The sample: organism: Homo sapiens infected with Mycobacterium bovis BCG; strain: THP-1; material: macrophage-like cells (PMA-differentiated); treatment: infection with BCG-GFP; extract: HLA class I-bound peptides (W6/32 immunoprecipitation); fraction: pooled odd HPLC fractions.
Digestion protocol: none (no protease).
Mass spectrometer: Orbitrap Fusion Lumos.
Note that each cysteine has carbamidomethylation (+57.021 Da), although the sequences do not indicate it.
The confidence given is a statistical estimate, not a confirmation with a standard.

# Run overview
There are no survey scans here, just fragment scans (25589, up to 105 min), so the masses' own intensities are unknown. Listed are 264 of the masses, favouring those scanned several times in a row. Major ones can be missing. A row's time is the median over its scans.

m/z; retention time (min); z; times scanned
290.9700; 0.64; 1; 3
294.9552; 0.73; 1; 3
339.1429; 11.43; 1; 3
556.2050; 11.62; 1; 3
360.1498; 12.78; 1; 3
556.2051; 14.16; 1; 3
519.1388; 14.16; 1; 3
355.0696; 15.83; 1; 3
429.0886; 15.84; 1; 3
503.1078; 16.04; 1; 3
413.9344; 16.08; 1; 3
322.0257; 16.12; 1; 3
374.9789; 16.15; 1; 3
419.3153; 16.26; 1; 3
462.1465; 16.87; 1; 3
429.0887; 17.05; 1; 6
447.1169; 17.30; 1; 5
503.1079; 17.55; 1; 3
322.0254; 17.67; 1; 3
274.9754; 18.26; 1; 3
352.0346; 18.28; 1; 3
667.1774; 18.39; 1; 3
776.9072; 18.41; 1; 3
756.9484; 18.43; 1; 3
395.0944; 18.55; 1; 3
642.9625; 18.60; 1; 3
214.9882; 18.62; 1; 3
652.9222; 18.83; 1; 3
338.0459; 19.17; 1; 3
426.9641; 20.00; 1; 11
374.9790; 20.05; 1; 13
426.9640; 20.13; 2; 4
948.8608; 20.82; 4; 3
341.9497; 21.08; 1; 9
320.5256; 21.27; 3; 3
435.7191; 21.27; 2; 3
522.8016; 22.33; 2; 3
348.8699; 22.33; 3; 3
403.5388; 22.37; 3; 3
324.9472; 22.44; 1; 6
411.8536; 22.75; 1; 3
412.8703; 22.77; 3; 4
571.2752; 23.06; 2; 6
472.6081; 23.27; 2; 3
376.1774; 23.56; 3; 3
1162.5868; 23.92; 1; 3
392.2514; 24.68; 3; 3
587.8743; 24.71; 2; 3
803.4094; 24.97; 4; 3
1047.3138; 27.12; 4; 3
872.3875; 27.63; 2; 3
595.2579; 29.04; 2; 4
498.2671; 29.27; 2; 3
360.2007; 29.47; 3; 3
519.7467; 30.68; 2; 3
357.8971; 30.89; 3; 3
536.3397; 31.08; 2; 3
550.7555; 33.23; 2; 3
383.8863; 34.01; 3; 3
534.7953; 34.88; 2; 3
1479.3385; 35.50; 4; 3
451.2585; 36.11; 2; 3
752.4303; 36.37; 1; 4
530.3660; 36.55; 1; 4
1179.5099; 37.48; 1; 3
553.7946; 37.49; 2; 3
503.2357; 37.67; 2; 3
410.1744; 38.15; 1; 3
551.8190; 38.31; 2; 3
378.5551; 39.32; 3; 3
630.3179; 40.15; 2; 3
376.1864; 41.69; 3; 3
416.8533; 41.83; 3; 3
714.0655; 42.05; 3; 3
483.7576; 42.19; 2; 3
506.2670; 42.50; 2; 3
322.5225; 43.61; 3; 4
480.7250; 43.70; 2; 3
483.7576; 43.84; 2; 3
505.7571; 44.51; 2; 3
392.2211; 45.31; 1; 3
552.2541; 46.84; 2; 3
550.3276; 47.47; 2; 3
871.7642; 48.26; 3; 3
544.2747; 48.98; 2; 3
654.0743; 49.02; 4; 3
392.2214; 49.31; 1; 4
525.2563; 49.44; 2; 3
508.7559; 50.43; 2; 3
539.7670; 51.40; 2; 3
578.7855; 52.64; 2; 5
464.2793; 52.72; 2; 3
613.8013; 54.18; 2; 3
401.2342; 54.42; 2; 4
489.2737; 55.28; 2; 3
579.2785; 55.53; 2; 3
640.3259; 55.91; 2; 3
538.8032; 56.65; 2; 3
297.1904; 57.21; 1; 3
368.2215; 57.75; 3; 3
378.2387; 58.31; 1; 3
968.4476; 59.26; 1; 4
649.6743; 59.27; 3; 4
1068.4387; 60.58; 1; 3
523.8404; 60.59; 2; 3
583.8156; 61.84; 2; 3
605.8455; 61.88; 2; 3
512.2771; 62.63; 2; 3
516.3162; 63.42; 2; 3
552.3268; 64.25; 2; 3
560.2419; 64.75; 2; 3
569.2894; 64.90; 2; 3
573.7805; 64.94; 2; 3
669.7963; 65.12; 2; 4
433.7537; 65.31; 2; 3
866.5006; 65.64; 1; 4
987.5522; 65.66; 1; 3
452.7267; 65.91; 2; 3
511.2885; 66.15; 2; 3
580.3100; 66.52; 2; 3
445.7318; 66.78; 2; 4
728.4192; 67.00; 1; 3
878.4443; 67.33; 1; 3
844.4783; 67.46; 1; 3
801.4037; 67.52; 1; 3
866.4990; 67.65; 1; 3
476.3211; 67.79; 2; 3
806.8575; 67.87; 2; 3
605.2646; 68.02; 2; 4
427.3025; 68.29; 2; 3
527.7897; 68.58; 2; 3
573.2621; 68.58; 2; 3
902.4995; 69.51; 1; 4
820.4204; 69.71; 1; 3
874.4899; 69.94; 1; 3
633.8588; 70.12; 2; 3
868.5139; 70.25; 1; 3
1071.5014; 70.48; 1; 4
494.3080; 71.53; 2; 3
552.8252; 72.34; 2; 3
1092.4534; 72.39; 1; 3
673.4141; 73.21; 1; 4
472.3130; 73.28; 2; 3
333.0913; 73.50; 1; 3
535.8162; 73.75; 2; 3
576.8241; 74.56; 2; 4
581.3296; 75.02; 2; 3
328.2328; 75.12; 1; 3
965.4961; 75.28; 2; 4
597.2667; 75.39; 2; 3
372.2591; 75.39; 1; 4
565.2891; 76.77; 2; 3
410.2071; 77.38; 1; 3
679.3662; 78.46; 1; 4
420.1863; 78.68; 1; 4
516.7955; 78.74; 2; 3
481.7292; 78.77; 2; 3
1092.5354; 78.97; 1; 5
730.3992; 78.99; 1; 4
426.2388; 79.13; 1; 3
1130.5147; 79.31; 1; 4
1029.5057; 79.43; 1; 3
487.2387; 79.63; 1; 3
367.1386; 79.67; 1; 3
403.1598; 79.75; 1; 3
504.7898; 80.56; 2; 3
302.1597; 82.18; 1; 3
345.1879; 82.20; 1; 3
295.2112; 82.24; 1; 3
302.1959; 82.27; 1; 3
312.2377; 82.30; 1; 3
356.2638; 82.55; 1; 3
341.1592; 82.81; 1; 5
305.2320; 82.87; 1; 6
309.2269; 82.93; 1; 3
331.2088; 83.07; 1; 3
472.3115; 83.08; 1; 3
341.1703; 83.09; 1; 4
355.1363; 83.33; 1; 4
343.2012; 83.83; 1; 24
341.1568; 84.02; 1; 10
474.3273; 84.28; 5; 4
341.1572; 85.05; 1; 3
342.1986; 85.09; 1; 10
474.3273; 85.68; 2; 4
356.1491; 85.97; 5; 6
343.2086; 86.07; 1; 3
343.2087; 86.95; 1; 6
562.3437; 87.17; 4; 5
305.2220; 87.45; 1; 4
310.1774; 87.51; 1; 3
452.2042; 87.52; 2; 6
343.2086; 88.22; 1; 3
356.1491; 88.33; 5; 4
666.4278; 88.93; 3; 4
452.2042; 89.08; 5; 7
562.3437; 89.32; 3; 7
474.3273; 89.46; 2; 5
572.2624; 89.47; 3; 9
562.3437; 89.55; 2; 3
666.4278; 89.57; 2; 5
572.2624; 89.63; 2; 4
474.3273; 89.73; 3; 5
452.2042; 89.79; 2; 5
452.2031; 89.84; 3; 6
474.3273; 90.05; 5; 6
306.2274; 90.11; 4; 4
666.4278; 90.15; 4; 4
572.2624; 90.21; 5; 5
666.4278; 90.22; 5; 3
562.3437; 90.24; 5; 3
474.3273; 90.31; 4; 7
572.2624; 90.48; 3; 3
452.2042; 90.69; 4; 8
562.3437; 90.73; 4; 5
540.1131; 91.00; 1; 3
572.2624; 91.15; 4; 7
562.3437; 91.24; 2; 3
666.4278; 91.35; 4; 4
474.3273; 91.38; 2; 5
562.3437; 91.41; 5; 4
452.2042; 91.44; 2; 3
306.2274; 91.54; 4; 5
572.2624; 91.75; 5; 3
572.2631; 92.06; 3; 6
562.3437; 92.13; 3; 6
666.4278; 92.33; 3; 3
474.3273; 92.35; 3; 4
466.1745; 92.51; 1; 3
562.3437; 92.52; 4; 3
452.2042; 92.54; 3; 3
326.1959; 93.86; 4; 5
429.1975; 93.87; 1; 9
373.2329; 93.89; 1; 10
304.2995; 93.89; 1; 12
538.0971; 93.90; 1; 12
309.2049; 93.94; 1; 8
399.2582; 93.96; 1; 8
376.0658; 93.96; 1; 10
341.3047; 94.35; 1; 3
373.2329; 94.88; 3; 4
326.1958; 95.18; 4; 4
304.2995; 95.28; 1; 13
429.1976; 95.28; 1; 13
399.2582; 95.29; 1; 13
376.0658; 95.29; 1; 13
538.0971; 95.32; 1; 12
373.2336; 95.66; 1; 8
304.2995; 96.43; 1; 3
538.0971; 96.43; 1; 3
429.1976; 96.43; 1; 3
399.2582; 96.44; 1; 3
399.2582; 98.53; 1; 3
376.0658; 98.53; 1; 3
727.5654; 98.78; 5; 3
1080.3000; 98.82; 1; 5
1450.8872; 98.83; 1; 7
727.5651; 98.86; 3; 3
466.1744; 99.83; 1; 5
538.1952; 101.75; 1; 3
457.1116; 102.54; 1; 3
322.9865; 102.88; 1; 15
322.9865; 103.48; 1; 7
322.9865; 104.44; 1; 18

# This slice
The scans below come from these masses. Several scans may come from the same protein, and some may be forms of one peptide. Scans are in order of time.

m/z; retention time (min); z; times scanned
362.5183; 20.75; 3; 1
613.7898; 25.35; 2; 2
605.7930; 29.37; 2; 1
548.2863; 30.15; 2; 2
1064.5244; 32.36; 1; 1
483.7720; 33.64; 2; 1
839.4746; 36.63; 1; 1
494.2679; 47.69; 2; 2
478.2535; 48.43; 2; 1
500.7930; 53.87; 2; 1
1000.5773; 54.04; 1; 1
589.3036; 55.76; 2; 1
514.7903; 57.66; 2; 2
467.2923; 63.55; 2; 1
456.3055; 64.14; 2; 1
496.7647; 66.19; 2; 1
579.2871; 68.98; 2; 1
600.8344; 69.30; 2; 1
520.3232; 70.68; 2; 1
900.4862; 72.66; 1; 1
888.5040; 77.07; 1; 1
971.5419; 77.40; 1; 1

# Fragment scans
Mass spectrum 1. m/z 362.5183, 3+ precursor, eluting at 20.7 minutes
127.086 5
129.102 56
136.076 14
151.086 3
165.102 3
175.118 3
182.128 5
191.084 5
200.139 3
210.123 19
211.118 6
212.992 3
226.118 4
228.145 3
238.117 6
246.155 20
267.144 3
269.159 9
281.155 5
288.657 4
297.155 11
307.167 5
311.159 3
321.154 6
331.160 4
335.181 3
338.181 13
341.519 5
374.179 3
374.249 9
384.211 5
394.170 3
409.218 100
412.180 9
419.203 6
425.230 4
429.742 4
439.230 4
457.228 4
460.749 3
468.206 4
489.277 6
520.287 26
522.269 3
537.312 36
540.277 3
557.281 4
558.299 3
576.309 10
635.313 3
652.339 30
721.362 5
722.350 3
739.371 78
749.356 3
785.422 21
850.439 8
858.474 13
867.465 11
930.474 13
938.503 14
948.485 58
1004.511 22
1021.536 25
Candidate: M[Oxidation]AKSDKARY [99%]
Peaks accounted for:
* 338.18 = y2
* 409.22 = y3
* 537.31 = y4
* 269.16 = y4(2+)
* 652.34 = y5
* 739.37 = y6
* 867.47 = y7
* 938.50 = y8
* 321.15 = y2-NH3
* 520.29 = y4-NH3
* 635.31 = y5-NH3
* 721.36 = y6-H2O
* 722.35 = y6-NH3
* 850.44 = y7-NH3
* 425.23 = y7-H2O(2+)
* 460.75 = y8-H2O(2+)
* 191.08 = a2
* 200.14 = internal AK
* 228.15 = internal AR
* 331.16 = internal KSD
* 136.08 = imm(Y)

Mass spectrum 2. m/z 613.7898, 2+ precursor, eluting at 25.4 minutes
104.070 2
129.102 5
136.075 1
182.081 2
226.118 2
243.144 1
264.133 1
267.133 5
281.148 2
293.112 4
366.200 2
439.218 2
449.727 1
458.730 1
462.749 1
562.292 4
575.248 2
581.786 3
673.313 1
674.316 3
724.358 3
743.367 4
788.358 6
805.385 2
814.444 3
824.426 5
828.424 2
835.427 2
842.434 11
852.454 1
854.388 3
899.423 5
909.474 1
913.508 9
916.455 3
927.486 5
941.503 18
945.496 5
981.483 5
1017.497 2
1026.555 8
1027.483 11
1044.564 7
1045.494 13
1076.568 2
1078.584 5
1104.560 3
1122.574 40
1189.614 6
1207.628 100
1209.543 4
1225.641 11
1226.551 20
Candidate: M[Oxidation]PKSDVNKEY [99%]
Peaks accounted for:
* 182.08 = y1
* 439.22 = y3
* 854.39 = y7
* 575.25 = b5
* 674.32 = b6
* 788.36 = b7
* 916.46 = b8
* 458.73 = b8(2+)
* 1045.49 = b9
* 293.11 = y2-H2O
* 724.36 = b7-CH4SO
* 852.45 = b8-CH4SO
* 899.42 = b8-NH3
* 449.73 = b8-H2O(2+)
* 1027.48 = b9-H2O
* 1017.50 = a9
* 581.79 = p-CH4SO(2+)
* 136.08 = imm(Y)

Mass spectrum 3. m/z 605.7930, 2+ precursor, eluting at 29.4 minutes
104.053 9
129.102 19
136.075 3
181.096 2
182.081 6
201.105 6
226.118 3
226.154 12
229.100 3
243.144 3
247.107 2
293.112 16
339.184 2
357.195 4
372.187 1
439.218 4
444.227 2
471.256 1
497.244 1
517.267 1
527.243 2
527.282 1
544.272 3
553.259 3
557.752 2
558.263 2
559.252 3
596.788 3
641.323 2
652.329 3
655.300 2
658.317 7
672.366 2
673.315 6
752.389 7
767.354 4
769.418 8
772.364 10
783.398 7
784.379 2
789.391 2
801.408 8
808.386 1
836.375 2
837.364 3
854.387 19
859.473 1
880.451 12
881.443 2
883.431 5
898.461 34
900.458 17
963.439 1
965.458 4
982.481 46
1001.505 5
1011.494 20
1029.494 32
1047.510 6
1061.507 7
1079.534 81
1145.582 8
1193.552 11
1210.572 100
Compared with scan 2, this peptide measures about 15.99 Da lighter. The peaks in common include that scan's y1, y3 and y7. Shifted by that mass: scan 2's b5 to 559.25, b6 to 658.32, b7 to 772.36, b8 to 900.46, b9 to 1029.49.
Candidate: MPKSDVNKEY [99%]
Peaks accounted for:
* 182.08 = y1
* 439.22 = y3
* 553.26 = y4
* 652.33 = y5
* 767.35 = y6
* 854.39 = y7
* 982.48 = y8
* 1079.53 = y9
* 229.10 = b2
* 357.20 = b3
* 444.23 = b4
* 559.25 = b5
* 658.32 = b6
* 772.36 = b7
* 900.46 = b8
* 1029.49 = b9
* 293.11 = y2-H2O
* 836.38 = y7-H2O
* 837.36 = y7-NH3
* 965.46 = y8-NH3
* 339.18 = b3-H2O
* 883.43 = b8-NH3
* 1011.49 = b9-H2O
* 201.11 = a2
* 1001.51 = a9
* 596.79 = p-H2O(2+)
* 1210.57 = p
* 226.15 = internal PK
* 243.14 = internal NK
* 372.19 = internal NKE
* 471.26 = internal VNKE
* 527.28 = internal PKSDV
* 641.32 = internal PKSDVN
* 104.05 = imm(M)
* 136.08 = imm(Y)

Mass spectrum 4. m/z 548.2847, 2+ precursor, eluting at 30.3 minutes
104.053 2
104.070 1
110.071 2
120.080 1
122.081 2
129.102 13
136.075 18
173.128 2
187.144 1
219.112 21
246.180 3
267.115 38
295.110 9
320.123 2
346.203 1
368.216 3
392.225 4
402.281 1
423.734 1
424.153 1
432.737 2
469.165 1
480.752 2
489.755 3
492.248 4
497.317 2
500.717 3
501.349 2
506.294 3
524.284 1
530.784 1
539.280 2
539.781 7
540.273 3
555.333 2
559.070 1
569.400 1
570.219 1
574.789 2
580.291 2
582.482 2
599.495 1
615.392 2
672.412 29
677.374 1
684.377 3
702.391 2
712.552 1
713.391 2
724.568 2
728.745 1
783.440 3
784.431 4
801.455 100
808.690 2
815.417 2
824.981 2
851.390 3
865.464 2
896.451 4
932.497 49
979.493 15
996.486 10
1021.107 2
Candidate: YMEGNVRKV [99%]
Peaks accounted for:
* 246.18 = y2
* 402.28 = y3
* 501.35 = y4
* 615.39 = y5
* 672.41 = y6
* 801.46 = y7
* 932.50 = y8
* 295.11 = b2
* 424.15 = b3
* 783.44 = y7-H2O
* 784.43 = y7-NH3
* 392.23 = y7-H2O(2+)
* 267.12 = a2
* 539.28 = p-H2O(2+)
* 104.05 = imm(M)
* 136.08 = imm(Y)

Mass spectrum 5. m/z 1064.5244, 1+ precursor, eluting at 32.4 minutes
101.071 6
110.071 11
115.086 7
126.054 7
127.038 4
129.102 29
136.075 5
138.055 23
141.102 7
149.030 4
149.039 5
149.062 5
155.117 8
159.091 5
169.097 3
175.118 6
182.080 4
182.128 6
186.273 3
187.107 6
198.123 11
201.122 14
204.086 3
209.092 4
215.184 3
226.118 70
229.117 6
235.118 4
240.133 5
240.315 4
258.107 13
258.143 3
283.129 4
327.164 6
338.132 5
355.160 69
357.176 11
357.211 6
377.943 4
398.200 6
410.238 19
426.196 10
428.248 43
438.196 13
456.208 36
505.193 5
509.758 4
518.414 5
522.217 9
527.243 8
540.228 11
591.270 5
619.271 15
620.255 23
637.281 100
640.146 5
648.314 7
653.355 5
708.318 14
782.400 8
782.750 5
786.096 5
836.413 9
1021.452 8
Candidate: VEKAPQETY [99%]
Peaks accounted for:
* 182.08 = y1
* 283.13 = y2
* 540.23 = y4
* 637.28 = y5
* 708.32 = y6
* 836.41 = y7
* 229.12 = b2
* 357.21 = b3
* 428.25 = b4
* 653.36 = b6
* 782.40 = b7
* 522.22 = y4-H2O
* 619.27 = y5-H2O
* 620.26 = y5-NH3
* 410.24 = b4-H2O
* 201.12 = a2
* 355.16 = internal PQE
* 426.20 = internal APQE
* 456.21 = internal PQET
* 101.07 = imm(Q)
* 136.08 = imm(Y)

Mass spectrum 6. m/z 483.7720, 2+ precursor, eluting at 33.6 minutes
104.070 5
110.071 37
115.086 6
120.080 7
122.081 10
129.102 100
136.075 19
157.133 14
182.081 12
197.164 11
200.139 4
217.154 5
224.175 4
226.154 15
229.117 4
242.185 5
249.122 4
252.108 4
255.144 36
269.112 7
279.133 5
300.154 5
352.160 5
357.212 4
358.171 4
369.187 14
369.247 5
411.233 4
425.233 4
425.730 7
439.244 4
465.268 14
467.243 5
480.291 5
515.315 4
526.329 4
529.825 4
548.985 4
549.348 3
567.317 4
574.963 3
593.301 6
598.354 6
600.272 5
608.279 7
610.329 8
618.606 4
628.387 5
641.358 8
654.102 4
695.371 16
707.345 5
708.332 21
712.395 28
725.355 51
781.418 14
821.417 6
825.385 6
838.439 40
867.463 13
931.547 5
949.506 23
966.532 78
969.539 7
Candidate: KLDGAINHV [99%]
Peaks accounted for:
* 255.14 = y2
* 369.19 = y3
* 610.33 = y6
* 725.36 = y7
* 838.44 = y8
* 242.19 = b2
* 357.21 = b3
* 598.35 = b6
* 712.40 = b7
* 425.23 = b8(2+)
* 352.16 = y3-NH3
* 593.30 = y6-NH3
* 707.35 = y7-H2O
* 708.33 = y7-NH3
* 821.42 = y8-NH3
* 224.18 = b2-H2O
* 695.37 = b7-NH3
* 966.53 = p
* 110.07 = imm(H)

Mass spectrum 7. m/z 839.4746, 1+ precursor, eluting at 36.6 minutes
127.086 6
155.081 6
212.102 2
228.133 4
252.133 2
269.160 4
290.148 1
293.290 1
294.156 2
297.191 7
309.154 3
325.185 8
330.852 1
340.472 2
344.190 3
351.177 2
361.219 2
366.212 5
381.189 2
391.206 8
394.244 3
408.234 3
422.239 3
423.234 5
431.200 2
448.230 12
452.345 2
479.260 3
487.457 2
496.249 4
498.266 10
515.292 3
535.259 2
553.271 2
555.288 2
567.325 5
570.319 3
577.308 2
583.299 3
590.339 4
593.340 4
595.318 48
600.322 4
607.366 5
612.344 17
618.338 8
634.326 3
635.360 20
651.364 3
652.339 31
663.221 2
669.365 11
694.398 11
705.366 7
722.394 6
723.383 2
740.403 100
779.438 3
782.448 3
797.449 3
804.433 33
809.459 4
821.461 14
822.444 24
Candidate: GLGPPGRSV [99%]
Peaks accounted for:
* 361.22 = y3
* 515.29 = y5
* 612.34 = y6
* 669.37 = y7
* 782.45 = y8
* 228.13 = b3
* 325.19 = b4
* 422.24 = b5
* 479.26 = b6
* 635.36 = b7
* 722.39 = b8
* 498.27 = y5-NH3
* 595.32 = y6-NH3
* 652.34 = y7-NH3
* 618.34 = b7-NH3
* 705.37 = b8-NH3
* 297.19 = a4
* 394.24 = a5
* 607.37 = a7
* 694.40 = a8
* 821.46 = p-H2O
* 822.44 = p-NH3
* 127.09 = internal GP-CO
* 155.08 = internal GP
* 252.13 = internal GPP
* 309.15 = internal GPPG
* 408.23 = internal PPGR

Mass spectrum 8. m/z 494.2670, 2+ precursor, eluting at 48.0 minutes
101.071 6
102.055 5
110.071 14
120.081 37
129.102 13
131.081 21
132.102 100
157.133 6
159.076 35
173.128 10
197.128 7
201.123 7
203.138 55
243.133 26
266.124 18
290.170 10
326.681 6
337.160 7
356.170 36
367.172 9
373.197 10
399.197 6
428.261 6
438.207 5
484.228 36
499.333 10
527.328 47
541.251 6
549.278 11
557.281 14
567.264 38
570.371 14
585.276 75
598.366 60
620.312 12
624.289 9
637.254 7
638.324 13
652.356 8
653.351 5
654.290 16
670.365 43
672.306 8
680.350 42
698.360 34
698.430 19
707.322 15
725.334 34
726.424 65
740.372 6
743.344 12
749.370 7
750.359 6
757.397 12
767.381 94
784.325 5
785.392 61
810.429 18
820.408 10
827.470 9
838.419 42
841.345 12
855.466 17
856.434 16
Candidate: FAHQTISAL [99%]
Peaks accounted for:
* 132.10 = y1
* 203.14 = y2
* 290.17 = y3
* 356.17 = b3
* 484.23 = b4
* 585.28 = b5
* 698.36 = b6
* 785.39 = b7
* 856.43 = b8
* 567.26 = b5-H2O
* 680.35 = b6-H2O
* 767.38 = b7-H2O
* 838.42 = b8-H2O
* 557.28 = a5
* 670.37 = a6
* 757.40 = a7
* 131.08 = internal SA-CO
* 159.08 = internal SA
* 173.13 = internal IS-CO
* 201.12 = internal IS
* 266.12 = internal HQ
* 337.16 = internal AHQ
* 367.17 = internal HQT
* 438.21 = internal AHQT
* 101.07 = imm(Q)
* 110.07 = imm(H)
* 120.08 = imm(F)

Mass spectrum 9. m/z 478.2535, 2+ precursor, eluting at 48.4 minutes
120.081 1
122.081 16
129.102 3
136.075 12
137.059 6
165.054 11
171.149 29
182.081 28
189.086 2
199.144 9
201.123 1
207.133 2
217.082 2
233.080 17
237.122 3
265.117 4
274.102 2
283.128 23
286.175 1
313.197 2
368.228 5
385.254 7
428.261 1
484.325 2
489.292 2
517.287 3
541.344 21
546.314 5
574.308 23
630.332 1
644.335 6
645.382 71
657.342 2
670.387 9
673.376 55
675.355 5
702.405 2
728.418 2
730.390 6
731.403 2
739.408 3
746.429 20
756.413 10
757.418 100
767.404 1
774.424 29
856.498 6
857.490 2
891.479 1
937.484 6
Candidate: VGRGFGVTY [99%]
Peaks accounted for:
* 182.08 = y1
* 283.13 = y2
* 313.20 = b3
* 517.29 = b5
* 574.31 = b6
* 673.38 = b7
* 774.42 = b8
* 265.12 = y2-H2O
* 756.41 = b8-H2O
* 129.10 = a2
* 489.29 = a5
* 546.31 = a6
* 645.38 = a7
* 746.43 = a8
* 120.08 = imm(F)
* 136.08 = imm(Y)

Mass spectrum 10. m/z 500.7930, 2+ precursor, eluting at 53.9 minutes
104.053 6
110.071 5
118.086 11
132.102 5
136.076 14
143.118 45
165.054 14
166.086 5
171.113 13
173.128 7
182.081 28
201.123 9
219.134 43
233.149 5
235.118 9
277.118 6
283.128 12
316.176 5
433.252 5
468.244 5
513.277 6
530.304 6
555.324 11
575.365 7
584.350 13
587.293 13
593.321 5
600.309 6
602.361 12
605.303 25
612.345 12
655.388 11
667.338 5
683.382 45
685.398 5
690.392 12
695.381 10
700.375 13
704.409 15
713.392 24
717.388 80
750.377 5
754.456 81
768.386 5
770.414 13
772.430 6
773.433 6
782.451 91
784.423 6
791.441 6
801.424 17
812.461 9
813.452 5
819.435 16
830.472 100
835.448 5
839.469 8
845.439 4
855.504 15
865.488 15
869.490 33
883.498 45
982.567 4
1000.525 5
Candidate: GLIDRQVTV [99%]
Peaks accounted for:
* 118.09 = y1
* 219.13 = y2
* 602.36 = y5
* 717.39 = y6
* 830.47 = y7
* 171.11 = b2
* 555.32 = b5
* 683.38 = b6
* 782.45 = b7
* 883.50 = b8
* 201.12 = y2-H2O
* 584.35 = y5-H2O
* 812.46 = y7-H2O
* 813.45 = y7-NH3
* 865.49 = b8-H2O
* 433.25 = b8-H2O(2+)
* 143.12 = a2
* 655.39 = a6
* 754.46 = a7
* 855.50 = a8
* 513.28 = internal IDRQ
Likely co-fragmented peptide: MPKVHIEF (2+), giving y1 166.09, b5 593.32, y6 772.43, b7 835.45, y7 869.49

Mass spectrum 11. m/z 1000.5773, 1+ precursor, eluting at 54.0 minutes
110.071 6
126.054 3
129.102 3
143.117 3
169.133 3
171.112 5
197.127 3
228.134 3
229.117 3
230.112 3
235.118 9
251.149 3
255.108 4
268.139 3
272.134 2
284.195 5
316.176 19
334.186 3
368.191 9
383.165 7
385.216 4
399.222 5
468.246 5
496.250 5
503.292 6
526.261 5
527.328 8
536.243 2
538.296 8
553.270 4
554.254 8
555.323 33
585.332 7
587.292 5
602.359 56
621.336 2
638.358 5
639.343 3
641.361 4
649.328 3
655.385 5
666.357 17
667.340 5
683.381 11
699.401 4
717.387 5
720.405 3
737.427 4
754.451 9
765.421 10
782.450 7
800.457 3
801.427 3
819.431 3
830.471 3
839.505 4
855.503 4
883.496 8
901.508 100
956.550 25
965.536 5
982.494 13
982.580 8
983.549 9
The same neutral mass as scan 10, in a different charge state and at about the same time. The peaks in common include that scan's b2, b5, b6, b7, b8, y5, y6 and y7.
Candidate: GLIDRQVTV [99%]
Peaks accounted for:
* 602.36 = y5
* 717.39 = y6
* 830.47 = y7
* 171.11 = b2
* 284.20 = b3
* 399.22 = b4
* 555.32 = b5
* 683.38 = b6
* 782.45 = b7
* 883.50 = b8
* 585.33 = y5-NH3
* 538.30 = b5-NH3
* 666.36 = b6-NH3
* 765.42 = b7-NH3
* 143.12 = a2
* 527.33 = a5
* 655.39 = a6
* 754.45 = a7
* 855.50 = a8
* 983.55 = p-NH3
* 385.22 = internal IDR

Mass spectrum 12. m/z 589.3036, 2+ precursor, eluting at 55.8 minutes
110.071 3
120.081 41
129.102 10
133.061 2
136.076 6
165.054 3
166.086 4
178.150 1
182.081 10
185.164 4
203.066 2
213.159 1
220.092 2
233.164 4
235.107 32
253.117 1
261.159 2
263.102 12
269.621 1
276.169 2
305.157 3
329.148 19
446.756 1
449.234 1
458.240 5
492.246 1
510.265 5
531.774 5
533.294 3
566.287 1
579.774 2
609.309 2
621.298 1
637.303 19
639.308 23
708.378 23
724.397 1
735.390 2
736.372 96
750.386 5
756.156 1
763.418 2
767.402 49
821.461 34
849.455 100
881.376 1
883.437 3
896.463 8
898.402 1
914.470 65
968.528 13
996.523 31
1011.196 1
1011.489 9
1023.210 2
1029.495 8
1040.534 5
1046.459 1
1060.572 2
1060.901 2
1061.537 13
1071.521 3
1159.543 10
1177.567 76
Candidate: HDREVVIFY [99%]
Peaks accounted for:
* 182.08 = y1
* 329.15 = y2
* 1040.53 = y8
* 269.62 = b4(2+)
* 637.30 = b5
* 736.37 = b6
* 849.46 = b7
* 996.52 = b8
* 609.31 = a5
* 708.38 = a6
* 821.46 = a7
* 968.53 = a8
* 185.16 = internal VI-CO
* 213.16 = internal VI
* 233.16 = internal IF-CO
* 261.16 = internal IF
* 110.07 = imm(H)
* 120.08 = imm(F)
* 136.08 = imm(Y)
Likely co-fragmented peptide: DFFKERTSF (2+), giving y1 166.09, y2 253.12, b2 263.10, y4 510.27, y5 639.31, y6 767.40, y7 914.47, b8 1011.49, y8 1061.54

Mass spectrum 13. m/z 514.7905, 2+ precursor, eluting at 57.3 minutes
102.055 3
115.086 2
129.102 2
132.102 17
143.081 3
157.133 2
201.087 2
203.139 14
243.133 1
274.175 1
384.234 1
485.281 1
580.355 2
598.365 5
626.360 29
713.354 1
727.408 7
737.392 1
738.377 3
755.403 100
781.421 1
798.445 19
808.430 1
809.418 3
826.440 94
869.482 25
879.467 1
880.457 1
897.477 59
Candidate: RLNEIEAAL [99%]
Peaks accounted for:
* 132.10 = y1
* 203.14 = y2
* 274.18 = y3
* 384.23 = b3
* 626.36 = b5
* 755.40 = b6
* 826.44 = b7
* 897.48 = b8
* 737.39 = b6-H2O
* 738.38 = b6-NH3
* 808.43 = b7-H2O
* 809.42 = b7-NH3
* 879.47 = b8-H2O
* 880.46 = b8-NH3
* 598.37 = a5
* 727.41 = a6
* 798.45 = a7
* 869.48 = a8
* 115.09 = internal AA-CO
* 143.08 = internal AA
* 201.09 = internal EA
* 243.13 = internal EI
* 102.06 = imm(E)

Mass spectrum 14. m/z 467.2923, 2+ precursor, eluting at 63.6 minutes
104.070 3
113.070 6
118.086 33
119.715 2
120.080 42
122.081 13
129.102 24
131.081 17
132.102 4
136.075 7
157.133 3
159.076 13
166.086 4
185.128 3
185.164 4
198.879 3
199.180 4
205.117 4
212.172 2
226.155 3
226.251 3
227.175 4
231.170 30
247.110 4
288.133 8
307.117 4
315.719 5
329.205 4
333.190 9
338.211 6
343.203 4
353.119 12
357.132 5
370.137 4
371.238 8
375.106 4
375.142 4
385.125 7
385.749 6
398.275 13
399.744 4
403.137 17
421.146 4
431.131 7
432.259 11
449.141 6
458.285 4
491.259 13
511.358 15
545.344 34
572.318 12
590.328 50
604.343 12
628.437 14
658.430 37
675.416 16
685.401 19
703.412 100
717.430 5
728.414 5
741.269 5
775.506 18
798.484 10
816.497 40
Candidate: GTFGKVILV [99%]
Peaks accounted for:
* 118.09 = y1
* 231.17 = y2
* 628.44 = y6
* 775.51 = y7
* 159.08 = b2
* 491.26 = b5
* 590.33 = b6
* 703.41 = b7
* 816.50 = b8
* 288.13 = b3-H2O
* 572.32 = b6-H2O
* 685.40 = b7-H2O
* 343.20 = b7-H2O(2+)
* 798.48 = b8-H2O
* 399.74 = b8-H2O(2+)
* 131.08 = a2
* 675.42 = a7
* 458.29 = p-H2O(2+)
* 199.18 = internal IL-CO
* 227.18 = internal IL
* 333.19 = internal FGK
* 398.28 = internal GKVI
* 432.26 = internal FGKV
* 120.08 = imm(F)

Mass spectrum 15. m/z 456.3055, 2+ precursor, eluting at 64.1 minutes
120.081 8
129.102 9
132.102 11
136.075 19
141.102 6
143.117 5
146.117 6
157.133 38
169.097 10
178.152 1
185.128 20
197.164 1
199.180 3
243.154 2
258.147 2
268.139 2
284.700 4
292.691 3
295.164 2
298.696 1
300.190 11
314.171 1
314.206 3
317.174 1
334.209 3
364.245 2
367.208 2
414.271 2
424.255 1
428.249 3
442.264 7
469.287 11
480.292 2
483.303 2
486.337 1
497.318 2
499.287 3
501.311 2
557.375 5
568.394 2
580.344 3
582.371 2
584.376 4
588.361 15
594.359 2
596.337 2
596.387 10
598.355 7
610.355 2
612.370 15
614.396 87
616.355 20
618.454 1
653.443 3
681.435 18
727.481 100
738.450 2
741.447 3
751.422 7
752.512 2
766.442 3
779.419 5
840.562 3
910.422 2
Candidate: ALLGARVVL [99%]
Peaks accounted for:
* 132.10 = y1
* 486.34 = y4
* 557.38 = y5
* 614.40 = y6
* 727.48 = y7
* 364.25 = y7(2+)
* 840.56 = y8
* 185.13 = b2
* 582.37 = b6
* 681.44 = b7
* 157.13 = a2
* 653.44 = a7

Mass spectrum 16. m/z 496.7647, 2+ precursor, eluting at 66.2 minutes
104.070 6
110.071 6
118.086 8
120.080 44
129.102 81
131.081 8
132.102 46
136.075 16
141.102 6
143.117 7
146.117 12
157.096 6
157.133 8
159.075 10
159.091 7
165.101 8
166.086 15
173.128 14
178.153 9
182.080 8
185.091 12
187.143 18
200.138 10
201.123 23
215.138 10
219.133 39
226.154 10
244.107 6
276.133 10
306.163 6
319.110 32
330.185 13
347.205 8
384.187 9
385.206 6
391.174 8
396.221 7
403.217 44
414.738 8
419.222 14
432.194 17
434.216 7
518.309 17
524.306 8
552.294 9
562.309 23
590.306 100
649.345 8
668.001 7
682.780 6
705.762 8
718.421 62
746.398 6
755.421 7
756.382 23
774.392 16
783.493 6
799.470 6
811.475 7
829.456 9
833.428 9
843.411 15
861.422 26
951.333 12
Candidate: KAFGWPSSL [99%]
Peaks accounted for:
* 132.10 = y1
* 219.13 = y2
* 306.16 = y3
* 403.22 = y4
* 200.14 = b2
* 347.21 = b3
* 590.31 = b5
* 774.39 = b7
* 861.42 = b8
* 201.12 = y2-H2O
* 385.21 = y4-H2O
* 756.38 = b7-H2O
* 843.41 = b8-H2O
* 562.31 = a5
* 746.40 = a7
* 833.43 = a8
* 157.10 = internal PS-CO
* 185.09 = internal PS
* 244.11 = internal GW
* 276.13 = internal AFG
* 391.17 = internal FGW
* 120.08 = imm(F)
* 159.09 = imm(W)

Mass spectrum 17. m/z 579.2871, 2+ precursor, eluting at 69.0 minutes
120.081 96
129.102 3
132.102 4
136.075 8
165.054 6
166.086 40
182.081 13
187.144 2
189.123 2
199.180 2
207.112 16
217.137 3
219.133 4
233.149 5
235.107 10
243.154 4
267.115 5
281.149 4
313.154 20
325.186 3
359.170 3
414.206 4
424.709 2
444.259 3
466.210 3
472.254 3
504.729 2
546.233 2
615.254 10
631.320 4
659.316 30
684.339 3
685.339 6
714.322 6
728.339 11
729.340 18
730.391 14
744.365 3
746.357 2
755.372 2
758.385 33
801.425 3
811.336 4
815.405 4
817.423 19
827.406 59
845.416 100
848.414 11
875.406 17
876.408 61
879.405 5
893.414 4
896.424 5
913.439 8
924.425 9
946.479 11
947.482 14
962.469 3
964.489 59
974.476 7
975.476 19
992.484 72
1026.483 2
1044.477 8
Candidate: IMREEVSFF [99%]
Peaks accounted for:
* 166.09 = y1
* 313.15 = y2
* 913.44 = y7
* 1044.48 = y8
* 659.32 = b5
* 758.39 = b6
* 845.42 = b7
* 992.48 = b8
* 827.41 = b7-H2O
* 414.21 = b7-H2O(2+)
* 974.48 = b8-H2O
* 217.14 = a2
* 631.32 = a5
* 730.39 = a6
* 817.42 = a7
* 964.49 = a8
* 207.11 = internal SF-CO
* 235.11 = internal SF
* 546.23 = internal MREE
* 120.08 = imm(F)

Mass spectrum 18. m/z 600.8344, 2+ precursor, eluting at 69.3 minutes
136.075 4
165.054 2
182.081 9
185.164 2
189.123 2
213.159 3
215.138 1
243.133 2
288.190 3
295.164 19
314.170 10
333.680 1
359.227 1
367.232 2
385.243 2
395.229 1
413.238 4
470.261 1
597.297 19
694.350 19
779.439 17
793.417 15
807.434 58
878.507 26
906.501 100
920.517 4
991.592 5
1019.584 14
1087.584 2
Candidate: IPRDDPLVLY [99%]
Peaks accounted for:
* 182.08 = y1
* 295.16 = y2
* 1087.58 = y9
* 597.30 = b5
* 694.35 = b6
* 807.43 = b7
* 906.50 = b8
* 1019.58 = b9
* 779.44 = a7
* 878.51 = a8
* 991.59 = a9
* 185.16 = internal LV-CO
* 213.16 = internal LV
* 136.08 = imm(Y)

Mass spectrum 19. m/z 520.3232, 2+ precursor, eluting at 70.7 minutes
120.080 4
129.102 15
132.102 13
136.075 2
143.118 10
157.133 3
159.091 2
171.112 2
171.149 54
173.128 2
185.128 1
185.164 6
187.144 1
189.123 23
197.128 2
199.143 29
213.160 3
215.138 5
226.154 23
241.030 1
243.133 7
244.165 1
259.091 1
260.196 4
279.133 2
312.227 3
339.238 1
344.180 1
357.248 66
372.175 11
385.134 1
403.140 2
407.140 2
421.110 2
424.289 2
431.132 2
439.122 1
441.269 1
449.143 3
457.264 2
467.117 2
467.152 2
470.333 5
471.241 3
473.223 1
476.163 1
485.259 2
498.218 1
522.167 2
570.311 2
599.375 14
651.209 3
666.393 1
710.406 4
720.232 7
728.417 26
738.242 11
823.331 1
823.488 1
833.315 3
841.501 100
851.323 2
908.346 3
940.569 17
Candidate: VVLEEIPKL [99%]
Peaks accounted for:
* 132.10 = y1
* 260.20 = y2
* 357.25 = y3
* 470.33 = y4
* 599.38 = y5
* 728.42 = y6
* 841.50 = y7
* 940.57 = y8
* 199.14 = b2
* 312.23 = b3
* 441.27 = b4
* 570.31 = b5
* 339.24 = y3-H2O
* 710.41 = y6-H2O
* 823.49 = y7-H2O
* 171.15 = a2
* 185.16 = internal VL-CO
* 213.16 = internal VL
* 215.14 = internal LE-CO
* 226.15 = internal PK
* 243.13 = internal LE
* 259.09 = internal EE
* 372.18 = internal LEE
* 471.24 = internal VLEE
* 485.26 = internal LEEI

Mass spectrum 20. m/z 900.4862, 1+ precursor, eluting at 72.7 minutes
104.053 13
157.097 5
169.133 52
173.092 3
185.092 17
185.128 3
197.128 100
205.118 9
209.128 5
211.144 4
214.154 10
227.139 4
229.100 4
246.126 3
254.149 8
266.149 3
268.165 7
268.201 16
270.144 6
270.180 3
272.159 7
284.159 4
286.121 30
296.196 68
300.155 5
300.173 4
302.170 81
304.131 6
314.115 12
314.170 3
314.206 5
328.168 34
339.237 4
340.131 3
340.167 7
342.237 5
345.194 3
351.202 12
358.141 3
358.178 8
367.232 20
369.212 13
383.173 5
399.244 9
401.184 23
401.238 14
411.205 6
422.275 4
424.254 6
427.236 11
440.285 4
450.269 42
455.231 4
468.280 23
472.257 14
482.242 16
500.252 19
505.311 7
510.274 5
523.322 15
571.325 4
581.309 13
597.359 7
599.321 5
Candidate: ATMPVVPSV [98%]
Peaks accounted for:
* 205.12 = y2
* 302.17 = y3
* 401.24 = y4
* 597.36 = y6
* 173.09 = b2
* 304.13 = b3
* 401.18 = b4
* 500.25 = b5
* 599.32 = b6
* 284.16 = y3-H2O
* 383.17 = b4-H2O
* 482.24 = b5-H2O
* 581.31 = b6-H2O
* 472.26 = a5
* 571.33 = a6
* 296.20 = internal PVV
* 328.17 = internal MPV
* 427.24 = internal MPVV
* 104.05 = imm(M)

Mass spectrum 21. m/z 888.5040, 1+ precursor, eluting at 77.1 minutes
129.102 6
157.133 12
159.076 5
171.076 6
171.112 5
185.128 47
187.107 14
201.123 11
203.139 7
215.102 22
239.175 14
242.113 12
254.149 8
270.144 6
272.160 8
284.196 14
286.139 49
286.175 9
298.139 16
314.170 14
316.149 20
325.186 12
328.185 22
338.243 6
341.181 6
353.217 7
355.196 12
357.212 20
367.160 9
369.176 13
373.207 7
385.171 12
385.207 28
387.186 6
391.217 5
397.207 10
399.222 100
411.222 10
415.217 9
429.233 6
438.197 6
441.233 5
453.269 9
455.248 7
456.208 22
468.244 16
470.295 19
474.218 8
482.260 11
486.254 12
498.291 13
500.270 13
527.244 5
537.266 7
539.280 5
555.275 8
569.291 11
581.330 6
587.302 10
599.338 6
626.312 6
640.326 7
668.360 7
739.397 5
Candidate: IAVDVTSAL [98%]
Peaks accounted for:
* 203.14 = y2
* 391.22 = y4
* 185.13 = b2
* 284.20 = b3
* 399.22 = b4
* 498.29 = b5
* 599.34 = b6
* 272.16 = y3-H2O
* 373.21 = y4-H2O
* 587.30 = y6-H2O
* 581.33 = b6-H2O
* 668.36 = b7-H2O
* 739.40 = b8-H2O
* 157.13 = a2
* 470.30 = a5
* 286.14 = internal AVD
* 298.14 = internal DVT-H2O
* 314.17 = internal VDV
* 316.15 = internal DVT
* 385.21 = internal AVDV
* 415.22 = internal VDVT

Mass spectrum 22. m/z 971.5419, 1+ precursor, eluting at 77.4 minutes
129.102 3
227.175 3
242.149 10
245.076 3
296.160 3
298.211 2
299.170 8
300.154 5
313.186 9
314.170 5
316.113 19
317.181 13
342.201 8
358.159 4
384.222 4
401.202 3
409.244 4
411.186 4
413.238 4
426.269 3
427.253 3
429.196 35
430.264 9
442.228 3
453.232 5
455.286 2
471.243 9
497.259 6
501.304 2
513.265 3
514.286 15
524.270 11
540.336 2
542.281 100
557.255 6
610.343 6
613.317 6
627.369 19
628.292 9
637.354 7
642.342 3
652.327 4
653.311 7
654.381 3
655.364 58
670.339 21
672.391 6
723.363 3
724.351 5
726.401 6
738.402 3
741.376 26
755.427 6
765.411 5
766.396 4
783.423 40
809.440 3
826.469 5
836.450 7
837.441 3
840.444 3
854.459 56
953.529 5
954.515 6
Candidate: LLDEAIQAV [99%]
Peaks accounted for:
* 317.18 = y3
* 430.26 = y4
* 501.30 = y5
* 227.18 = b2
* 342.20 = b3
* 471.24 = b4
* 542.28 = b5
* 655.36 = b6
* 783.42 = b7
* 854.46 = b8
* 299.17 = y3-H2O
* 413.24 = y4-NH3
* 613.32 = y6-NH3
* 840.44 = y8-H2O
* 453.23 = b4-H2O
* 524.27 = b5-H2O
* 637.35 = b6-H2O
* 765.41 = b7-H2O
* 766.40 = b7-NH3
* 836.45 = b8-H2O
* 837.44 = b8-NH3
* 514.29 = a5
* 627.37 = a6
* 755.43 = a7
* 826.47 = a8
* 953.53 = p-H2O
* 954.52 = p-NH3
* 242.15 = internal IQ
* 245.08 = internal DE
* 296.16 = internal EAI-H2O
* 313.19 = internal AIQ
* 314.17 = internal EAI
* 316.11 = internal DEA
* 358.16 = internal LDE
* 384.22 = internal AIQA
* 429.20 = internal LDEA
* 442.23 = internal EAIQ

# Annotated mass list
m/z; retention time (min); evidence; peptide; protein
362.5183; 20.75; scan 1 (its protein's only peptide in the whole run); M[Oxidation]AKSDKARY; HMGB2 (rests on one peptide)
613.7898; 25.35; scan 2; M[Oxidation]PKSDVNKEY; RBM22
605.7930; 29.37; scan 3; MPKSDVNKEY; RBM22
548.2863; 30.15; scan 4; YMEGNVRKV; ANPEP
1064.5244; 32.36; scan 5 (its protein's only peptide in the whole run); VEKAPQETY; PSMC1 (rests on one peptide)
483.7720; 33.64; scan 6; KLDGAINHV; DHX58
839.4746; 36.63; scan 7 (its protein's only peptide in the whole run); GLGPPGRSV; SPTY2D1 (rests on one peptide)
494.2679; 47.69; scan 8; FAHQTISAL; VPS35
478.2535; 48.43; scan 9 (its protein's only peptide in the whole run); VGRGFGVTY; RNF8 (rests on one peptide)
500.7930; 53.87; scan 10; GLIDRQVTV; MACF1
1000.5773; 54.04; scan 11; GLIDRQVTV; MACF1
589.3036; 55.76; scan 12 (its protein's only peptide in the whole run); HDREVVIFY; RFESD (rests on one peptide)
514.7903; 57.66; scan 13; RLNEIEAAL; MICAL1
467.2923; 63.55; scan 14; GTFGKVILV; AKT2 (or a close relative)
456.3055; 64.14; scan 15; ALLGARVVL; MICAL1
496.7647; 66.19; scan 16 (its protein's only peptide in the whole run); KAFGWPSSL; ZNF556 (rests on one peptide)
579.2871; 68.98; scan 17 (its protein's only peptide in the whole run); IMREEVSFF; PLCL2 (rests on one peptide)
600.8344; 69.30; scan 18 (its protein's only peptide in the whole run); IPRDDPLVLY; FGD2 (rests on one peptide)
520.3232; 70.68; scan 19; VVLEEIPKL; STXBP3
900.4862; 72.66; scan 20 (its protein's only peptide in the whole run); ATMPVVPSV; SH3GLB2 (rests on one peptide)
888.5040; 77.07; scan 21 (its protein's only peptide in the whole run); IAVDVTSAL; FPR1 (rests on one peptide)
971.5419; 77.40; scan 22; LLDEAIQAV; VPS35

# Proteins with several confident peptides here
- Scans 8 and 22: 2 peptides of Vacuolar protein sorting-associated protein 35 (VPS35, Q96QK1, Homo sapiens). These scans cover residues 15-23 and 563-571 of its 796 residues.
- Scans 13 and 15: 2 peptides of [F-actin]-monooxygenase MICAL1 (MICAL1, Q8TDZ2, Homo sapiens). These scans cover residues 104-112 and 934-942 of its 1067 residues.